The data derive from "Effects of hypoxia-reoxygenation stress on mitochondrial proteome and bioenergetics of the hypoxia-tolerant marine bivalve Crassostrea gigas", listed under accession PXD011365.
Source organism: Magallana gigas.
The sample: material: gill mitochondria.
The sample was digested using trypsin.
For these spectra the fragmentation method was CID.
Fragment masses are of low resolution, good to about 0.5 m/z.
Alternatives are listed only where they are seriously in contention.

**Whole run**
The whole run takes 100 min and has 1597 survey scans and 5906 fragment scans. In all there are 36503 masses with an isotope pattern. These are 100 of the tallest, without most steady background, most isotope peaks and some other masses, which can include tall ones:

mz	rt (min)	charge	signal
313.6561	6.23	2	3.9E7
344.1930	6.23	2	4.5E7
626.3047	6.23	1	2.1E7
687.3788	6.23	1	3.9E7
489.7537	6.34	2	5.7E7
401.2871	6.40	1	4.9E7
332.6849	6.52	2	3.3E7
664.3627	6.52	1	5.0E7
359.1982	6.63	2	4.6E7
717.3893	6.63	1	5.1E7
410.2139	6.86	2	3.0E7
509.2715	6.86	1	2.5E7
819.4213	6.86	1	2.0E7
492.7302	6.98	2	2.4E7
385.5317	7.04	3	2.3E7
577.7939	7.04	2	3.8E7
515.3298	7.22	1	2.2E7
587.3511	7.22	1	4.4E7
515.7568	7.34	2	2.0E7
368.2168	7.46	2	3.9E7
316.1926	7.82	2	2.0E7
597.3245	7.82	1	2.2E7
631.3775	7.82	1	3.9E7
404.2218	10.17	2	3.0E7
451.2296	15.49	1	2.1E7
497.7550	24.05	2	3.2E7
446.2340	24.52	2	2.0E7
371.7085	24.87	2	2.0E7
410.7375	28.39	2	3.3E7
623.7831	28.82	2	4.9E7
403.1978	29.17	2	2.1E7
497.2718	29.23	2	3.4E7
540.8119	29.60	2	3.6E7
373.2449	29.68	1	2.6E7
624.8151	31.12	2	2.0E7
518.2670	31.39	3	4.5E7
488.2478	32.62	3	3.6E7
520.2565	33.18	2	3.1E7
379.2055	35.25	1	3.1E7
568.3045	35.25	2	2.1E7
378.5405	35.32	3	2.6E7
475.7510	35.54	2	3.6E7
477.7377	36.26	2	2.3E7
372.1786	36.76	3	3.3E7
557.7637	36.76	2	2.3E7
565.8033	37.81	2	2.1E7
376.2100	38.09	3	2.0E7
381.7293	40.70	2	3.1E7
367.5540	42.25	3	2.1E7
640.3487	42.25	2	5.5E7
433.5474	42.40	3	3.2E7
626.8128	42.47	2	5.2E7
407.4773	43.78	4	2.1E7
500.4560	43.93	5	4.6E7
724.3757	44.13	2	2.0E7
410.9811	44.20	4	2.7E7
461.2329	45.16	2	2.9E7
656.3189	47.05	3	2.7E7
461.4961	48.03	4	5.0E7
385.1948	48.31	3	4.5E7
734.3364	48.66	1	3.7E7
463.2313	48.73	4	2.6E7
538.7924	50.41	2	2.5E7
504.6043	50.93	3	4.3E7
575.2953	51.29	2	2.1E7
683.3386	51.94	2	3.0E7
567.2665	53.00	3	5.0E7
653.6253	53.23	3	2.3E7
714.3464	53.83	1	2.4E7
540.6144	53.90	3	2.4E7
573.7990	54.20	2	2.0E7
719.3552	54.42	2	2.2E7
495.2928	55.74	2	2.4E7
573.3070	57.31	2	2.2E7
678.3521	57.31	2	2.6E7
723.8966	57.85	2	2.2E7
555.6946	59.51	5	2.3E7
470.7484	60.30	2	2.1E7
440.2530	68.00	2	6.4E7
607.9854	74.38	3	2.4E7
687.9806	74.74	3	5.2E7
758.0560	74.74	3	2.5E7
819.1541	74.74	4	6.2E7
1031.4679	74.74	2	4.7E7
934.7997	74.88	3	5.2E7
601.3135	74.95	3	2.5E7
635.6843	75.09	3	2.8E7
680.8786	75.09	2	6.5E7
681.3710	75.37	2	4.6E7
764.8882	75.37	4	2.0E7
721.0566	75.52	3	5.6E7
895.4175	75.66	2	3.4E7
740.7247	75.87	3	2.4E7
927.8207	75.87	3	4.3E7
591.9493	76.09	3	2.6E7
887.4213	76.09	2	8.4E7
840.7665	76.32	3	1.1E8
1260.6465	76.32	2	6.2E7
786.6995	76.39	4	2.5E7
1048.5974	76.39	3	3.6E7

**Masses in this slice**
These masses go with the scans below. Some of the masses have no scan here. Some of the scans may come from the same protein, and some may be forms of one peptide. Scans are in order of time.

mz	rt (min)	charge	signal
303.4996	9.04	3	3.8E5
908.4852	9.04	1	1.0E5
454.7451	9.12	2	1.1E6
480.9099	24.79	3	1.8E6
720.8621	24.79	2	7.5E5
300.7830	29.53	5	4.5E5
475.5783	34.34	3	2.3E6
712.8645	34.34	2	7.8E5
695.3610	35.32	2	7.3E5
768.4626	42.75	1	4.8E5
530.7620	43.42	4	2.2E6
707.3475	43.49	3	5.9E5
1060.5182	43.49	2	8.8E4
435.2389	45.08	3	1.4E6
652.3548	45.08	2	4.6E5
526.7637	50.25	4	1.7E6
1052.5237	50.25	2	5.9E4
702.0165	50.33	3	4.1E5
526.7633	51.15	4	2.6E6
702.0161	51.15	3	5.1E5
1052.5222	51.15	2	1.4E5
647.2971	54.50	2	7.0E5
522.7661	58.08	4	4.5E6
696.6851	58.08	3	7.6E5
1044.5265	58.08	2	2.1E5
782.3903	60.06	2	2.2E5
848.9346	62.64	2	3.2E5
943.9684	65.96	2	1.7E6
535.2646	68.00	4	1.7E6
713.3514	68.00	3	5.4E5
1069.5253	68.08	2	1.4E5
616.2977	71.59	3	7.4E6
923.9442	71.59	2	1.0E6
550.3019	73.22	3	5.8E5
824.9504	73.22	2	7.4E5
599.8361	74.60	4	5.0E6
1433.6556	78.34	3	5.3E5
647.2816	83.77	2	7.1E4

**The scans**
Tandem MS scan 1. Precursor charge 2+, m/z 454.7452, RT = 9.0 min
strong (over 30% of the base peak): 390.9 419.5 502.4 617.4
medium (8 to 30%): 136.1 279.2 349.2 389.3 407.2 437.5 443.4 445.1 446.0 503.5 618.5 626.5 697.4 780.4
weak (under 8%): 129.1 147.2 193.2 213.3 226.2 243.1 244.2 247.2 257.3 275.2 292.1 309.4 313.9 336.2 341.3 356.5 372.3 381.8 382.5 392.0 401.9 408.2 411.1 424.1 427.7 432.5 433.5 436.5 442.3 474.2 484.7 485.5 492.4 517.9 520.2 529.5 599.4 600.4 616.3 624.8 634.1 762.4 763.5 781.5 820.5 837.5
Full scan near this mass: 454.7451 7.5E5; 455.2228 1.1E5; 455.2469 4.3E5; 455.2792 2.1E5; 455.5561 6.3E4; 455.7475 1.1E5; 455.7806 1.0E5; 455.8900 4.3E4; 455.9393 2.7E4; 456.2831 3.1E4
Peak labels: y1 at 147.2, y2 at 275.2, y3 at 389.3, y4 at 502.4, y5 at 617.4, y6 at 780.4, y6²⁺ at 390.9, y7 at 837.5, y7²⁺ at 419.5, b3 at 292.1, b4 at 407.2, b5 at 520.2, y3-NH3 at 372.3, y5-H2O at 599.4, y7-NH3 at 820.5, b6-H2O at 616.3, precursor-H2O²⁺ at 446.0, immonium Y at 136.1, b4 iso1 at 408.2, y4 iso1 at 503.5, y5 iso1 at 618.5, y6 iso1 at 781.5
Candidate: AGYDINKK
Confidence: high, 99%
Close rivals: none found
Source protein: Natterin-3 (CGI_10011001, K1QRB6, Magallana gigas)

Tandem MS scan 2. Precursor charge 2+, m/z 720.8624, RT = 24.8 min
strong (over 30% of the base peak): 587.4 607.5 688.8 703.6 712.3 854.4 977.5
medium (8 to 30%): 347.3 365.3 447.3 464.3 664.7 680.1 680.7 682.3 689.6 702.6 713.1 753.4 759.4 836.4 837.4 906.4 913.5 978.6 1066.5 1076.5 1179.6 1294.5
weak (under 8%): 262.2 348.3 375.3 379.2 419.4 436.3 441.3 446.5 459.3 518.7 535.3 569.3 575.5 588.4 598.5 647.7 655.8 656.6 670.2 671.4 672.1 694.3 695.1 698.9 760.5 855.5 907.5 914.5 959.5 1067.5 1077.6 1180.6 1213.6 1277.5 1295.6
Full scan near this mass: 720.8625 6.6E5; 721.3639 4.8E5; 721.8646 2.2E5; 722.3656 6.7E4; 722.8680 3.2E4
Peak labels: y2 at 262.2, y3 at 375.3, y5 at 587.4, y7 at 759.4, y8 at 906.4, y9 at 977.5, y10 at 1076.5, y11 at 1213.6, y11²⁺ at 607.5, y12²⁺ at 664.7, b3 at 365.3, b4 at 464.3, b5 at 535.3, b6 at 682.3, b7 at 753.4, b8 at 854.4, b10 at 1066.5, b11 at 1179.6, b12 at 1294.5, y5-H2O at 569.3, y9-H2O at 959.5, b3-H2O at 347.3, b4-NH3 at 447.3, b8-H2O at 836.4, a4 at 436.3, precursor-H2O²⁺ at 712.3, y5 iso1 at 588.4, y7 iso1 at 760.5, b8 iso1 at 855.5, y8 iso1 at 907.5, y9 iso1 at 978.6, b10 iso1 at 1067.5, y10 iso1 at 1077.6, b11 iso1 at 1180.6, b12 iso1 at 1295.6
Candidate: INHVAM[Oxidation]ATPDIDK
Confidence: high, 99%
Close rivals: none found
Source protein: Methylmalonyl-CoA epimerase, mitochondrial (A0A8W8IAC4, Magallana gigas)

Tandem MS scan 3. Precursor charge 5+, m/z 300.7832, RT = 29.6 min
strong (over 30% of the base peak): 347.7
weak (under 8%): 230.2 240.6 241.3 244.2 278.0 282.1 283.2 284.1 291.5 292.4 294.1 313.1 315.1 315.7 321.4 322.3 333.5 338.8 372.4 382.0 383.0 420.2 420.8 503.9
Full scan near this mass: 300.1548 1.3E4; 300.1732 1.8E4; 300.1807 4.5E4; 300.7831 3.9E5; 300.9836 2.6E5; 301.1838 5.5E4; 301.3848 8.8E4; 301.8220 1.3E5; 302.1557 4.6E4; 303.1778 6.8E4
Peak labels: no ion series assigned
Candidate: IGAHGKPVVFLHPK
Confidence: medium, 70%
Close rivals: none found
Source protein: Methylmalonyl-CoA epimerase, mitochondrial (A0A8W8IAC4, Magallana gigas), if the peptide is right

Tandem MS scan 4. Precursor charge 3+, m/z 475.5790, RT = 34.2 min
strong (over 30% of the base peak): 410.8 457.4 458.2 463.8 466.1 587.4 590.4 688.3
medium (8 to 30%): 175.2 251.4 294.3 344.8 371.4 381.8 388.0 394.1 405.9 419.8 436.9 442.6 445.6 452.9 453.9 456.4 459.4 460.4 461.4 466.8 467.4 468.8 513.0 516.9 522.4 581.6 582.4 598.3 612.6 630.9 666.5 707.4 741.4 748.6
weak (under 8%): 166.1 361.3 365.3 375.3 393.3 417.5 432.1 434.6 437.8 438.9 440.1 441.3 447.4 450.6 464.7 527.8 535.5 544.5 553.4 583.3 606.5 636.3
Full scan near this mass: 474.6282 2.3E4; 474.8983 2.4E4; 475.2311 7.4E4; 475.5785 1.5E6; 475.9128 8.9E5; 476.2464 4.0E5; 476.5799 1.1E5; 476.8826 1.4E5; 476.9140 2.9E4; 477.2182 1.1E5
Relative to scan 2, this peptide measures about 16.00 Da lighter. Recurring here: scan 2's b3, b5, y3 and y5. Moved by the same mass: that scan's b6 to 666.5.
Peak labels: y3 at 375.3, y5 at 587.4, y5²⁺ at 294.3, y6 at 688.3, y6²⁺ at 344.8, y8²⁺ at 445.6, b3 at 365.3, b5 at 535.5, b6 at 666.5, b8²⁺ at 419.8, b8-H2O²⁺ at 410.8
Candidate: INHVAMATPDIDK
Confidence: high, 99%
Close rivals: none found
Source protein: Methylmalonyl-CoA epimerase, mitochondrial (A0A8W8IAC4, Magallana gigas)

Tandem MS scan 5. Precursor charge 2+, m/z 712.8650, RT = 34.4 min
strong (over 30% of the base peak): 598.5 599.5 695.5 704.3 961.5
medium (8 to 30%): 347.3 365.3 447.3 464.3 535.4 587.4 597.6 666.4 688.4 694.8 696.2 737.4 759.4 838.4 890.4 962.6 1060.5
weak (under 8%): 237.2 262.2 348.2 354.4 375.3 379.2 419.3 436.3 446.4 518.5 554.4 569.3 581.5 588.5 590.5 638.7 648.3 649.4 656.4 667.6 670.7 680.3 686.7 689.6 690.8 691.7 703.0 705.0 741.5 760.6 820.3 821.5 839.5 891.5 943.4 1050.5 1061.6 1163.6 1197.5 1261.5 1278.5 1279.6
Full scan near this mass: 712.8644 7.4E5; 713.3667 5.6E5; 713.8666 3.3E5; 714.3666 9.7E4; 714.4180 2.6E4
Same neutral mass as scan 4, in a different charge state and at about the same time. The peaks in common include that scan's b3, b5, b6, y3, y5 and y6.
Peak labels: y2 at 262.2, y3 at 375.3, y5 at 587.4, y6 at 688.4, y7 at 759.4, y8 at 890.4, y9 at 961.5, y10 at 1060.5, y11²⁺ at 599.5, y12²⁺ at 656.4, b3 at 365.3, b4 at 464.3, b5 at 535.4, b6 at 666.4, b7 at 737.4, b8 at 838.4, b10 at 1050.5, b11 at 1163.6, b12 at 1278.5, y5-H2O at 569.3, y7-H2O at 741.5, y9-H2O at 943.4, b3-H2O at 347.3, b4-H2O at 446.4, b4-NH3 at 447.3, b5-NH3 at 518.5, b6-NH3 at 649.4, b8-NH3 at 821.5, a4 at 436.3, precursor-H2O²⁺ at 704.3, y5 iso1 at 588.5, y6 iso1 at 689.6, y7 iso1 at 760.6, b8 iso1 at 839.5, y8 iso1 at 891.5, y9 iso1 at 962.6, y10 iso1 at 1061.6, b12 iso1 at 1279.6
Candidate: INHVAMATPDIDK
Confidence: high, 99%
Close rivals: none found
Source protein: Methylmalonyl-CoA epimerase, mitochondrial (A0A8W8IAC4, Magallana gigas)

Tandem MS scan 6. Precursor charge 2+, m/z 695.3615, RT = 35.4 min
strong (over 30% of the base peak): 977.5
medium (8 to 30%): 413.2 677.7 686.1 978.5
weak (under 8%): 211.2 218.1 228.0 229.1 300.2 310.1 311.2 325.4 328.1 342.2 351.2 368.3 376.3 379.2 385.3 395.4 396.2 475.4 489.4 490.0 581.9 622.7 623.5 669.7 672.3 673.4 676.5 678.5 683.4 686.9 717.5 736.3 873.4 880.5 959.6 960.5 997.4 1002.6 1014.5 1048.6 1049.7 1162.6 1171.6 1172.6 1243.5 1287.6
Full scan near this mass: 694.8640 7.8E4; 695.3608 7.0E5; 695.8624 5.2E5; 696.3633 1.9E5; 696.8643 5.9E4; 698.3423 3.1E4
Peak labels: y4 at 376.3, y9 at 880.5, y10 at 977.5, y10²⁺ at 489.4, y11 at 1048.6, y12 at 1162.6, b3 at 342.2, b4 at 413.2, b13 at 1243.5, b4-NH3 at 396.2, a4 at 385.3, precursor-H2O²⁺ at 686.1, y10 iso1 at 978.5, y11 iso1 at 1049.7
Candidate: LNNAPGSNFVSAAK
Confidence: high, 99%
Close rivals: none found
Source protein: Phosphate carrier protein, mitochondrial (CGI_10012871, K1QYT5, Magallana gigas)

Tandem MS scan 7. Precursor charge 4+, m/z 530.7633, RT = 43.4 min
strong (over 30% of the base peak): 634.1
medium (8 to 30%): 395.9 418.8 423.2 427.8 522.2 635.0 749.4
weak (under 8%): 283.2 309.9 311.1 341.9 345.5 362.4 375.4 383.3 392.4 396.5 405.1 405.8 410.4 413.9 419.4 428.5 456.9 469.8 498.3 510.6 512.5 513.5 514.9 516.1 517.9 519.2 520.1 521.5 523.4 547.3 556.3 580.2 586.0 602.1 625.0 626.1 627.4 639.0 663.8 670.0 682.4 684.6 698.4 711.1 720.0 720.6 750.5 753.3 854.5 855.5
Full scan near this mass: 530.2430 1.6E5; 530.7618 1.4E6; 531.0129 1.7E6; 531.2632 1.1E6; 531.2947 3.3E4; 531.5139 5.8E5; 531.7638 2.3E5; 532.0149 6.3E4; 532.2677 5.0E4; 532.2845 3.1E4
Peak labels: y7²⁺ at 413.9, y11²⁺ at 634.1, y11³⁺ at 423.2, y12²⁺ at 684.6, y13²⁺ at 720.0, b8 at 854.5, b8²⁺ at 427.8, b15³⁺ at 522.2, b8-H2O²⁺ at 418.8, b8 iso1 at 855.5
Candidate: INHVAM[Oxidation]ATPDIDKAASM[Oxidation]FR
Confidence: high, 98%
Close rivals: none found
Source protein: Methylmalonyl-CoA epimerase, mitochondrial (A0A8W8IAC4, Magallana gigas)

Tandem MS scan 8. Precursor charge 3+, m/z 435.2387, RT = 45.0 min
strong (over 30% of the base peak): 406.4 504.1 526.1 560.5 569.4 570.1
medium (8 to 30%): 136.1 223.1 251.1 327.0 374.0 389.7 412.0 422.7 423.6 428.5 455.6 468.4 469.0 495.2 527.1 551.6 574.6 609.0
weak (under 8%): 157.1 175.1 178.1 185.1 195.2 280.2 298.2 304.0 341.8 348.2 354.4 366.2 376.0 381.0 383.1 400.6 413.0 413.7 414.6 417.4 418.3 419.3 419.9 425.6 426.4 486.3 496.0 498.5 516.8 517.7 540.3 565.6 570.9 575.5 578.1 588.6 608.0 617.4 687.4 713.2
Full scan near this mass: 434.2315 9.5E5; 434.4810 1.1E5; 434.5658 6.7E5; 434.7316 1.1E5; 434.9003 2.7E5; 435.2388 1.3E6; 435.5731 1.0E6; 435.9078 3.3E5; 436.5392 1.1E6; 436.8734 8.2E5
Peak labels: y5 at 617.4, y9²⁺ at 560.5, y10²⁺ at 609.0, y10³⁺ at 406.4, b2 at 185.1, b3 at 298.2, b5 at 540.3, b6 at 687.4, y4-H2O at 486.3, b3-H2O at 280.2, a2 at 157.1, y9³⁺ or y6-H2O²⁺ at 374.0, y4 or y8²⁺ at 504.1
Candidate: SPIQNFLDKNK
Confidence: high, 99%
Close rivals: none found
Source protein: Methylmalonyl-CoA epimerase, mitochondrial (A0A8W8IAC4, Magallana gigas)

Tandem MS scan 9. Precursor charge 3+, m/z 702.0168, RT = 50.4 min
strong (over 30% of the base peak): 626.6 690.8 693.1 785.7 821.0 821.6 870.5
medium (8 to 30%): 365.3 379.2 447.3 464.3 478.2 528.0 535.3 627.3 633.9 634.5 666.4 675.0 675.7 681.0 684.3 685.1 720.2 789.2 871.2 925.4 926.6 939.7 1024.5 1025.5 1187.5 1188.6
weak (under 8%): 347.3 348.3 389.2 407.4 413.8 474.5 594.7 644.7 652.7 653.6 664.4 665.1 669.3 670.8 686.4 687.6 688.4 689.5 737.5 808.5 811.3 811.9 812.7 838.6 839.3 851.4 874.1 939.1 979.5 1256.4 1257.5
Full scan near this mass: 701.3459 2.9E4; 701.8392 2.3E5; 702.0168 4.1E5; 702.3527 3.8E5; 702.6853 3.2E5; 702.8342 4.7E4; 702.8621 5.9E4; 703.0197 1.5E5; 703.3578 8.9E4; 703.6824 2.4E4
Relative to scan 7, the neutral mass is about 16.00 Da lighter. Shared peaks include scan 7's y7²⁺, y11²⁺, y12²⁺ and y13²⁺. Shifted by that mass: scan 7's b8 to 838.6.
Peak labels: y5 at 627.3, y7²⁺ at 413.8, y9²⁺ at 528.0, y11²⁺ at 633.9, y12²⁺ at 684.3, y13²⁺ at 720.2, y14²⁺ at 785.7, y15²⁺ at 821.0, y16²⁺ at 870.5, y17²⁺ at 939.1, y17³⁺ at 626.6, b3 at 365.3, b4 at 464.3, b5 at 535.3, b6 at 666.4, b7 at 737.5, b8 at 838.6, y7-H2O at 808.5, b3-H2O at 347.3, b4-NH3 at 447.3
Candidate: INHVAMATPDIDKAASM[Oxidation]FR
Confidence: high, 99%
Close rivals: none found
Source protein: Methylmalonyl-CoA epimerase, mitochondrial (A0A8W8IAC4, Magallana gigas)

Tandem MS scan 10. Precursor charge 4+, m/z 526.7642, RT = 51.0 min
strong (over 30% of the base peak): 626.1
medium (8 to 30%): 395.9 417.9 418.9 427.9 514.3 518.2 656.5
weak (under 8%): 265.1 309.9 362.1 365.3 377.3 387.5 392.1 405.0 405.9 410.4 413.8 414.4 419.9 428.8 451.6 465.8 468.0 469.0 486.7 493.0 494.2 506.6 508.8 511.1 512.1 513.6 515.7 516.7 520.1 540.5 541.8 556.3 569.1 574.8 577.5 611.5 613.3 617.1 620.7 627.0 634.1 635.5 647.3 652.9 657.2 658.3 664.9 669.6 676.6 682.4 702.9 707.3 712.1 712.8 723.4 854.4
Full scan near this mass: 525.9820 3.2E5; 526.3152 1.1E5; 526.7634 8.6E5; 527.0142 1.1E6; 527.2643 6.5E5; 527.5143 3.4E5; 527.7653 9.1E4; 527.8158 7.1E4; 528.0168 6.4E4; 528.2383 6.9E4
Relative to scan 7, the neutral mass is about 16.00 Da lighter. The peaks in common include that scan's b8 and b8²⁺. Shifted by that mass, divided by the ion's charge: scan 7's y11²⁺ to 626.1, y11³⁺ to 417.9, y12²⁺ to 676.6.
Peak labels: y11²⁺ at 626.1, y11³⁺ at 417.9, y12²⁺ at 676.6, b8 at 854.4, b8²⁺ at 427.9, b8-H2O²⁺ at 418.9, y14-H2O³⁺ or b5-NH3 at 518.2
Candidate: INHVAM[Oxidation]ATPDIDKAASMFR
Confidence: high, 99%
Close rivals: none found
Source protein: Methylmalonyl-CoA epimerase, mitochondrial (A0A8W8IAC4, Magallana gigas)

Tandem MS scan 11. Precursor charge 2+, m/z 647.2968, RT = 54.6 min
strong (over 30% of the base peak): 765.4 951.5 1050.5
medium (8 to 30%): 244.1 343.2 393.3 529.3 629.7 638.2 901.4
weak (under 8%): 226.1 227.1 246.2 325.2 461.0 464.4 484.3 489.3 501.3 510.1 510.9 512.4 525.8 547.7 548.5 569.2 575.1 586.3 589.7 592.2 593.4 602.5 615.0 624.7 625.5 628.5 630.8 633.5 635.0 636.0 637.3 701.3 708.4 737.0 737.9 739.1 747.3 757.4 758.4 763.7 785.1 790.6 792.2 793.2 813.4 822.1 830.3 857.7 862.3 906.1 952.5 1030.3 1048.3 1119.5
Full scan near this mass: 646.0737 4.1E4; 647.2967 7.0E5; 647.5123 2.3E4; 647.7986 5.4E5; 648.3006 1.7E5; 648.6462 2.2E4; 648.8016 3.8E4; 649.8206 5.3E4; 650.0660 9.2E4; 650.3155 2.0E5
Peak labels: y2 at 246.2, y3 at 393.3, y4 at 464.4, y5 at 593.4, y6 at 708.4, y7 at 765.4, y8 at 951.5, y9 at 1050.5, y9²⁺ at 525.8, b2 at 244.1, b3 at 343.2, b4 at 529.3, b5 at 586.3, b6 at 701.3, b7 at 830.3, b8 at 901.4, b10 at 1119.5, b2-H2O at 226.1, b2-NH3 at 227.1, b3-H2O at 325.2, b4-NH3 at 512.4, b5-NH3 at 569.2, a4 at 501.3, precursor-H2O²⁺ at 638.2, y8 iso1 at 952.5
Candidate: DQVWGDEAFAR
Confidence: high, 99%
Close rivals: none found
Source protein: Uncharacterized protein (CGI_10012426, K1QY09, Magallana gigas)

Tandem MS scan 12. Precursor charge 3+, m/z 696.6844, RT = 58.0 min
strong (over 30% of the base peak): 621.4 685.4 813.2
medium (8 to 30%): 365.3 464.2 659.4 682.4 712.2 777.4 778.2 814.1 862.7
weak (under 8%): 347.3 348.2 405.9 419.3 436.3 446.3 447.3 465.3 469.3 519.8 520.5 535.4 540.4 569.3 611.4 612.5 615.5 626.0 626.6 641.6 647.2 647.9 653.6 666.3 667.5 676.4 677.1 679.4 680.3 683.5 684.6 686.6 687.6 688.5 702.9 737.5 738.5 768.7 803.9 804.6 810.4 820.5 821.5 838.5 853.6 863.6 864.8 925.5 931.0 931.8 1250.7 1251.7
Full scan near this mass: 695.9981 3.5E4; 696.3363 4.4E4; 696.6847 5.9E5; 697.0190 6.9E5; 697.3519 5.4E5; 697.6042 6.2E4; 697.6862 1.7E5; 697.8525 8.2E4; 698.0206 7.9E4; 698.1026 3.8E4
Relative to scan 10, this peptide measures about 16.00 Da lighter. Recurring here: that scan's y11²⁺ and y12²⁺. Shifted by that mass: scan 10's b8 to 838.5.
Peak labels: y4 at 540.4, y5 at 611.4, y6 at 682.4, y7²⁺ at 405.9, y8 at 925.5, y9²⁺ at 519.8, y11 at 1250.7, y11²⁺ at 626.0, y12²⁺ at 676.4, y13²⁺ at 712.2, y14²⁺ at 777.4, y15²⁺ at 813.2, y16²⁺ at 862.7, y17²⁺ at 931.0, y17³⁺ at 621.4, y18³⁺ at 659.4, b3 at 365.3, b4 at 464.2, b5 at 535.4, b6 at 666.3, b7 at 737.5, b8 at 838.5, b3-NH3 at 348.2, b4-NH3 at 447.3, b8-NH3 at 821.5, b4 iso1 at 465.3, y5 iso1 at 612.5, b6 iso1 at 667.5, y6 iso1 at 683.5, b7 iso1 at 738.5, y11 iso1 at 1251.7
Candidate: INHVAMATPDIDKAASMFR
Confidence: high, 99%
Close rivals: none found
Source protein: Methylmalonyl-CoA epimerase, mitochondrial (A0A8W8IAC4, Magallana gigas)

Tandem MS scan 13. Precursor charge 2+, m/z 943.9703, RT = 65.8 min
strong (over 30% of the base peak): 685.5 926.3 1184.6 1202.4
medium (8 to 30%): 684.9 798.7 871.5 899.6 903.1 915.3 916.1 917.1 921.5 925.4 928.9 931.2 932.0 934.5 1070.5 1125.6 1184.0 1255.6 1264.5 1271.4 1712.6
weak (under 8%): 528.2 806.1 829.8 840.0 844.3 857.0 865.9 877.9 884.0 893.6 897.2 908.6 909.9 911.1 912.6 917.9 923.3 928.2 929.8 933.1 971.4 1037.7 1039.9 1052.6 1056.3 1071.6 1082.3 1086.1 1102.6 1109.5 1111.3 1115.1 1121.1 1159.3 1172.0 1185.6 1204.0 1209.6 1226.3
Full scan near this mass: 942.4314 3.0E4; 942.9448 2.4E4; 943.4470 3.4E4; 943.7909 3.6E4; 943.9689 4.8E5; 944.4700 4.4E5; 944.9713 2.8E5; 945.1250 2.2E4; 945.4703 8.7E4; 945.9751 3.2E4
Peak labels: y6 at 685.5, y8 at 899.6, y10 at 1070.5, b4 at 528.2, b11 at 1202.4, b16 at 1712.6, y10-H2O at 1052.6, y12-NH3 at 1255.6, b9-NH3 at 971.4, b11-H2O at 1184.6, y10 iso1 at 1071.6
Candidate: [Acetyl]-AEWVSTTGNTIPDNAIR
Confidence: medium, 80%
Close rivals: none found
Source protein: Natterin-3 (CGI_10011001, K1QRB6, Magallana gigas), if the peptide is right

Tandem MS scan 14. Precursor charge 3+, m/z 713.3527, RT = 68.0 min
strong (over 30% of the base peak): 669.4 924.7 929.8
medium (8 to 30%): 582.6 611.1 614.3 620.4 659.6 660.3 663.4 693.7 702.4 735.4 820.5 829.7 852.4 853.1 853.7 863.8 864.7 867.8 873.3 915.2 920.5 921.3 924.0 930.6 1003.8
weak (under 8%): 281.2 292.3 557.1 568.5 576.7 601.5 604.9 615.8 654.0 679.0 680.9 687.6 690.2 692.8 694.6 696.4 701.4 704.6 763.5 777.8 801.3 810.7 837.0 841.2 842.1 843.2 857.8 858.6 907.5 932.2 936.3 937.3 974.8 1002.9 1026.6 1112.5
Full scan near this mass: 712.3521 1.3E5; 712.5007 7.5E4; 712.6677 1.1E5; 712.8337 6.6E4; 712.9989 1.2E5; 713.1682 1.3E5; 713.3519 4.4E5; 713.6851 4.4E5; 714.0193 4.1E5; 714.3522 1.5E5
Peak labels: y2 at 281.2, y9 at 1112.5, y11²⁺ at 702.4, y13²⁺ at 810.7, y14²⁺ at 867.8, y15²⁺ at 924.0, b2 at 292.3, b5 at 620.4, b6 at 735.4, b8 at 1026.6, b11²⁺ at 687.6, b13²⁺ at 829.7, b14²⁺ at 873.3, b14³⁺ at 582.6, b15²⁺ at 929.8, b16²⁺ at 1002.9, b16³⁺ at 669.4, b13-H2O²⁺ at 820.5, b15-H2O²⁺ at 920.5
Candidate: YKLNTDQYPLHFHSLFD
Confidence: high, 99%
Close rivals: none found
Source protein: NADH dehydrogenase [ubiquinone] 1 alpha subcomplex subunit 8 (CGI_10012428, K1RNS1, Magallana gigas)

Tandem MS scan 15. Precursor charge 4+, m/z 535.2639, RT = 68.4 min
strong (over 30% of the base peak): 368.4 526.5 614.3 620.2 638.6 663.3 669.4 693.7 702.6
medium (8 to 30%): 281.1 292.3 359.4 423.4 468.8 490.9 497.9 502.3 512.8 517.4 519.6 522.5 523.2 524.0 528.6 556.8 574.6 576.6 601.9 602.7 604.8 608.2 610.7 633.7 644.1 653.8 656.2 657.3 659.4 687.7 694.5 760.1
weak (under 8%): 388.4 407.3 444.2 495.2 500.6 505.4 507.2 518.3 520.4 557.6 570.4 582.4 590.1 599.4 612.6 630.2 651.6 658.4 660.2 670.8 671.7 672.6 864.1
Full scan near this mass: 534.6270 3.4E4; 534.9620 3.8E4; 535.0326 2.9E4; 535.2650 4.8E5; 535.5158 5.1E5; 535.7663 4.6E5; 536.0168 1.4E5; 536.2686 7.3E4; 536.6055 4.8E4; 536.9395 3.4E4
Same neutral mass as scan 14, in a different charge state and at about the same time. The peaks in common include scan 14's b2, b11²⁺, b16³⁺, y2 and y11²⁺.
Peak labels: y2 at 281.1, y9²⁺ at 556.8, y10²⁺ at 638.6, y11²⁺ at 702.6, y11³⁺ at 468.8, y12²⁺ at 760.1, b2 at 292.3, b6²⁺ at 368.4, b11²⁺ at 687.7, b16³⁺ at 669.4, b4-NH3 at 502.3, b5 or b15³⁺ at 620.2
Candidate: YKLNTDQYPLHFHSLFD
Confidence: high, 98%
Close rivals: none found
Source protein: NADH dehydrogenase [ubiquinone] 1 alpha subcomplex subunit 8 (CGI_10012428, K1RNS1, Magallana gigas)

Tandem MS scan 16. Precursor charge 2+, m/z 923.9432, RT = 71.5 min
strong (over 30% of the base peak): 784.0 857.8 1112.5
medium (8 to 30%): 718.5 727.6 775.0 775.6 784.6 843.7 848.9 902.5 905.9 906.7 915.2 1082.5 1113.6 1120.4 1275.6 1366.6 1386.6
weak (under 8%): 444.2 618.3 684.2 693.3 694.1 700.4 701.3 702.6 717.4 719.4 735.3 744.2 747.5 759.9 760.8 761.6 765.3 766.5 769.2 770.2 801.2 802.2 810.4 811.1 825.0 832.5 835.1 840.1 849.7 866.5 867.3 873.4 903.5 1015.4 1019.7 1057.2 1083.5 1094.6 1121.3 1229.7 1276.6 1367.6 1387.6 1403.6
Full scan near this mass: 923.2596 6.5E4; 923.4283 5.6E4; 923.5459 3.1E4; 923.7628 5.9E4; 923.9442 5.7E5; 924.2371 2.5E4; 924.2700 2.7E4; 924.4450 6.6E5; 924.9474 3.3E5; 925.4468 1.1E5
Compared with scan 14, the neutral mass is about 291.16 Da lighter. Recurring here: scan 14's y9 and y13²⁺. Shifted by that mass, divided by the ion's charge: that scan's b6 to 444.2 (b4 here), b8 to 735.3 (b6 here), b14²⁺ to 727.6 (b12²⁺ here), b15²⁺ to 784.0 (b13²⁺ here), b16²⁺ to 857.8 (b14²⁺ here).
Peak labels: y5 at 618.3, y6 at 765.3, y7 at 902.5, y8 at 1015.4, y9 at 1112.5, y10 at 1275.6, y11 at 1403.6, y12²⁺ at 759.9, y13²⁺ at 810.4, b4 at 444.2, b6 at 735.3, b7 at 832.5, b9 at 1082.5, b10 at 1229.7, b11 at 1366.6, b12²⁺ at 727.6, b13²⁺ at 784.0, b14²⁺ at 857.8, y9-H2O at 1094.6, y11-NH3 at 1386.6, b6-H2O at 717.4, b13-H2O²⁺ at 775.0, precursor-H2O²⁺ at 915.2, y7 iso1 at 903.5, b9 iso1 at 1083.5, y9 iso1 at 1113.6, y10 iso1 at 1276.6, b11 iso1 at 1367.6, y11-NH3 iso1 at 1387.6
Candidate: LNTDQYPLHFHSLFD
Confidence: high, 99%
Close rivals: none found
Source protein: NADH dehydrogenase [ubiquinone] 1 alpha subcomplex subunit 8 (CGI_10012428, K1RNS1, Magallana gigas)

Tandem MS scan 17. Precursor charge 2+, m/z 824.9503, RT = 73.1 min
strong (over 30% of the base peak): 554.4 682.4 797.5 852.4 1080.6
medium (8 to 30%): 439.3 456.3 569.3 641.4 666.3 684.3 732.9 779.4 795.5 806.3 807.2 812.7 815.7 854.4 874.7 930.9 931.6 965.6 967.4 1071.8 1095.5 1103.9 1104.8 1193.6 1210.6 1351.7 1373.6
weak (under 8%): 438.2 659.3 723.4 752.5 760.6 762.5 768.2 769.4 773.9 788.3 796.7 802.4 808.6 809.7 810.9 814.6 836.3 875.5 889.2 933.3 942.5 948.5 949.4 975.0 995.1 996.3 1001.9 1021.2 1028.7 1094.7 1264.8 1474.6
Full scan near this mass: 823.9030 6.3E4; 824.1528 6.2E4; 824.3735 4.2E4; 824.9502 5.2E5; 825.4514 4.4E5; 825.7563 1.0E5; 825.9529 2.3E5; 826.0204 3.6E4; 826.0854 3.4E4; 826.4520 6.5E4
Peak labels: y3 at 439.3, y4 at 554.4, y5 at 682.4, y6 at 795.5, y7 at 852.4, y8 at 965.6, y9 at 1080.6, y10 at 1193.6, y11 at 1264.8, y12 at 1351.7, y13²⁺ at 732.9, b5 at 456.3, b6 at 569.3, b7 at 684.3, b8 at 797.5, b9 at 854.4, b10 at 967.4, b11 at 1095.5, b12 at 1210.6, b13 at 1373.6, b14 at 1474.6, y8-NH3 at 948.5, b5-H2O at 438.2, b7-H2O at 666.3, b8-H2O at 779.4, precursor-H2O²⁺ at 815.7
Candidate: IALSAIDLGLQDYTR
Confidence: high, 99%
Close rivals: none found
Source protein: F-ATPase gamma subunit (A0A8W8LM86, Magallana gigas)

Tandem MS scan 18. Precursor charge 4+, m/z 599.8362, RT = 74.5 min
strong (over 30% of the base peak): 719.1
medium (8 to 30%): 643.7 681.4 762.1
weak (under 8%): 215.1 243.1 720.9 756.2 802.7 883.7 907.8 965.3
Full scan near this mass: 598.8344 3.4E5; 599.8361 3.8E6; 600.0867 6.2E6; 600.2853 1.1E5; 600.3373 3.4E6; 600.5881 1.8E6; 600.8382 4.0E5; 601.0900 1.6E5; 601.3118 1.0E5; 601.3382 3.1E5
Peak labels: y14²⁺ at 802.7, y16²⁺ at 907.8, y18³⁺ at 681.4, y19³⁺ at 719.1, y20³⁺ at 762.1, a2 at 215.1, y17³⁺ or y11-H2O²⁺ at 643.7
Candidate: IELLNPLGDKSPIQNFLDKNK
Confidence: fairly high, 90%
Close rivals: none found
Source protein: Methylmalonyl-CoA epimerase, mitochondrial (A0A8W8IAC4, Magallana gigas)

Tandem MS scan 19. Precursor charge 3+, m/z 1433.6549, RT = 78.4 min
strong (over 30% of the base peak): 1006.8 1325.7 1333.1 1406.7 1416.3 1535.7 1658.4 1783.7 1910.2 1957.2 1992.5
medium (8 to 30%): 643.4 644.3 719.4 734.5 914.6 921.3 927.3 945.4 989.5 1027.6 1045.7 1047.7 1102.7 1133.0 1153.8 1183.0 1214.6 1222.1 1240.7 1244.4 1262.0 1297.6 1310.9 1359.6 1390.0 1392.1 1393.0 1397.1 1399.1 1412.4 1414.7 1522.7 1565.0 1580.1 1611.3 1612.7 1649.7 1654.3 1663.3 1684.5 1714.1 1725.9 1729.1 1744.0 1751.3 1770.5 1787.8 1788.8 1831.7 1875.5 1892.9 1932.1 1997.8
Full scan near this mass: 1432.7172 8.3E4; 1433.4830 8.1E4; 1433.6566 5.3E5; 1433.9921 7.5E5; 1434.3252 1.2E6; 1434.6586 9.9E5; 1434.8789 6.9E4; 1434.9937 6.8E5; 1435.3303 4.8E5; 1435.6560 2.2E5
Peak labels: y5 at 643.4, y9 at 1045.7, y12 at 1406.7, y13 at 1535.7, y14 at 1649.7, y17²⁺ at 1006.8, y24²⁺ at 1392.1, y30²⁺ at 1783.7, b16 at 1831.7, b22²⁺ at 1244.4, b23²⁺ at 1325.7, b29²⁺ at 1663.3, b30²⁺ at 1714.1, b33²⁺ at 1910.2, y9-H2O at 1027.6, b29-H2O²⁺ at 1654.3, b31-H2O²⁺ at 1770.5
Candidate: NNM[Oxidation]TGAENYNLYDSIDDEVLQAYNEFTLATMVYYGLK
Confidence: fairly high, 90%
Close rivals: none found
Source protein: F-ATPase gamma subunit (A0A8W8LM86, Magallana gigas)

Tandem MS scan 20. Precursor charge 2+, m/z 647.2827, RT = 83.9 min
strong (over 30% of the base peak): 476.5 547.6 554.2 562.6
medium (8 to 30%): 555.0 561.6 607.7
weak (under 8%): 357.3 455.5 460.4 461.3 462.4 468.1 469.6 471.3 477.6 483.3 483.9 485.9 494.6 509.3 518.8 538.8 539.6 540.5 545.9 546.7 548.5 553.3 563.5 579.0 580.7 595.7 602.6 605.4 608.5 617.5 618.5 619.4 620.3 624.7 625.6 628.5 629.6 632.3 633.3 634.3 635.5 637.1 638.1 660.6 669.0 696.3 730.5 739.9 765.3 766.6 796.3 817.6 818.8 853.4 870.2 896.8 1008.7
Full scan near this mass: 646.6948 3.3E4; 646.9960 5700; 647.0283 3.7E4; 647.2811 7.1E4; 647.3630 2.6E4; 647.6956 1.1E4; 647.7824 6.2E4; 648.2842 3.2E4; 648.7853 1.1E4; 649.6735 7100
Peak labels: no ion series assigned
Candidate: no peptide assigned

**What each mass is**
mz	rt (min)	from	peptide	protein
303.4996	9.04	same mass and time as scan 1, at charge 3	AGYDINKK	Natterin-3 (K1QRB6)
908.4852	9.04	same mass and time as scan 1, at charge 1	AGYDINKK	Natterin-3 (K1QRB6)
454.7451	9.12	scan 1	AGYDINKK	Natterin-3 (K1QRB6)
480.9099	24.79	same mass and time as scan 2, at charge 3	INHVAM[Oxidation]ATPDIDK	Methylmalonyl-CoA epimerase, mitochondrial (A0A8W8IAC4)
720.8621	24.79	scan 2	INHVAM[Oxidation]ATPDIDK	Methylmalonyl-CoA epimerase, mitochondrial (A0A8W8IAC4)
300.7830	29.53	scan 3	IGAHGKPVVFLHPK (uncertain)	Methylmalonyl-CoA epimerase, mitochondrial (A0A8W8IAC4), if the peptide is right
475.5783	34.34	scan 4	INHVAMATPDIDK	Methylmalonyl-CoA epimerase, mitochondrial (A0A8W8IAC4)
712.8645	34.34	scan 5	INHVAMATPDIDK	Methylmalonyl-CoA epimerase, mitochondrial (A0A8W8IAC4)
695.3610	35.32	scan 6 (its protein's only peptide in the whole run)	LNNAPGSNFVSAAK	Phosphate carrier protein, mitochondrial (K1QYT5) (rests on one peptide)
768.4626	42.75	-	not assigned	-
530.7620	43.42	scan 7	INHVAM[Oxidation]ATPDIDKAASM[Oxidation]FR	Methylmalonyl-CoA epimerase, mitochondrial (A0A8W8IAC4)
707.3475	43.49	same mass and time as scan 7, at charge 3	INHVAM[Oxidation]ATPDIDKAASM[Oxidation]FR	Methylmalonyl-CoA epimerase, mitochondrial (A0A8W8IAC4)
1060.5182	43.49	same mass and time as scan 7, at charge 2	INHVAM[Oxidation]ATPDIDKAASM[Oxidation]FR	Methylmalonyl-CoA epimerase, mitochondrial (A0A8W8IAC4)
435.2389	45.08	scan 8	SPIQNFLDKNK	Methylmalonyl-CoA epimerase, mitochondrial (A0A8W8IAC4)
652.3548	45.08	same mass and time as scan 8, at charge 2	SPIQNFLDKNK	Methylmalonyl-CoA epimerase, mitochondrial (A0A8W8IAC4)
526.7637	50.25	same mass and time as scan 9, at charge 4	INHVAMATPDIDKAASM[Oxidation]FR	Methylmalonyl-CoA epimerase, mitochondrial (A0A8W8IAC4)
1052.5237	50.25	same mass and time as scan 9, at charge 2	INHVAMATPDIDKAASM[Oxidation]FR	Methylmalonyl-CoA epimerase, mitochondrial (A0A8W8IAC4)
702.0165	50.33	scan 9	INHVAMATPDIDKAASM[Oxidation]FR	Methylmalonyl-CoA epimerase, mitochondrial (A0A8W8IAC4)
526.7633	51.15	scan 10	INHVAM[Oxidation]ATPDIDKAASMFR	Methylmalonyl-CoA epimerase, mitochondrial (A0A8W8IAC4)
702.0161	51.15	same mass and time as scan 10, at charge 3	INHVAM[Oxidation]ATPDIDKAASMFR	Methylmalonyl-CoA epimerase, mitochondrial (A0A8W8IAC4)
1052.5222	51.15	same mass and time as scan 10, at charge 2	INHVAM[Oxidation]ATPDIDKAASMFR	Methylmalonyl-CoA epimerase, mitochondrial (A0A8W8IAC4)
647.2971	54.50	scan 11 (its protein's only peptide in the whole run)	DQVWGDEAFAR	Uncharacterized protein (K1QY09) (rests on one peptide)
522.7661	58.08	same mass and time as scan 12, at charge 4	INHVAMATPDIDKAASMFR	Methylmalonyl-CoA epimerase, mitochondrial (A0A8W8IAC4)
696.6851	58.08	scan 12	INHVAMATPDIDKAASMFR	Methylmalonyl-CoA epimerase, mitochondrial (A0A8W8IAC4)
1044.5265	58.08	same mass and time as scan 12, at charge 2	INHVAMATPDIDKAASMFR	Methylmalonyl-CoA epimerase, mitochondrial (A0A8W8IAC4)
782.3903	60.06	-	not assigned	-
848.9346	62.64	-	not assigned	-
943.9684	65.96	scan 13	[Acetyl]-AEWVSTTGNTIPDNAIR (uncertain)	Natterin-3 (K1QRB6), if the peptide is right
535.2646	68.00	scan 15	YKLNTDQYPLHFHSLFD	NADH dehydrogenase [ubiquinone] 1 alpha subcomplex subunit 8 (K1RNS1)
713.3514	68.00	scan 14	YKLNTDQYPLHFHSLFD	NADH dehydrogenase [ubiquinone] 1 alpha subcomplex subunit 8 (K1RNS1)
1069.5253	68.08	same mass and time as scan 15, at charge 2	YKLNTDQYPLHFHSLFD	NADH dehydrogenase [ubiquinone] 1 alpha subcomplex subunit 8 (K1RNS1)
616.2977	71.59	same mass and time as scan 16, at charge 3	LNTDQYPLHFHSLFD	NADH dehydrogenase [ubiquinone] 1 alpha subcomplex subunit 8 (K1RNS1)
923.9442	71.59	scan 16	LNTDQYPLHFHSLFD	NADH dehydrogenase [ubiquinone] 1 alpha subcomplex subunit 8 (K1RNS1)
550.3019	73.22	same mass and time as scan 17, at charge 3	IALSAIDLGLQDYTR	F-ATPase gamma subunit (A0A8W8LM86)
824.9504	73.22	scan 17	IALSAIDLGLQDYTR	F-ATPase gamma subunit (A0A8W8LM86)
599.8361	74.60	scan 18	IELLNPLGDKSPIQNFLDKNK	Methylmalonyl-CoA epimerase, mitochondrial (A0A8W8IAC4)
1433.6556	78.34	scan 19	NNM[Oxidation]TGAENYNLYDSIDDEVLQAYNEFTLATMVYYGLK	F-ATPase gamma subunit (A0A8W8LM86)
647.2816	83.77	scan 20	not assigned	-

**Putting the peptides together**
- Scans 2, 4, 5, 7, 8, 9, 10, 12 and 18: 4 peptides of Methylmalonyl-CoA epimerase, mitochondrial (A0A8W8IAC4, Magallana gigas). These scans cover residues 42-60 and 90-110 of its 170 residues. Scan 3 may belong here too.
- Scans 14, 15 and 16: 2 peptides of NADH dehydrogenase [ubiquinone] 1 alpha subcomplex subunit 8 (CGI_10012428, K1RNS1, Magallana gigas). These scans cover residues 120-136 of its 136 residues.
- Scans 17 and 19: 2 peptides of F-ATPase gamma subunit (A0A8W8LM86, Magallana gigas). These scans cover residues 157-171 and 196-232 of its 317 residues.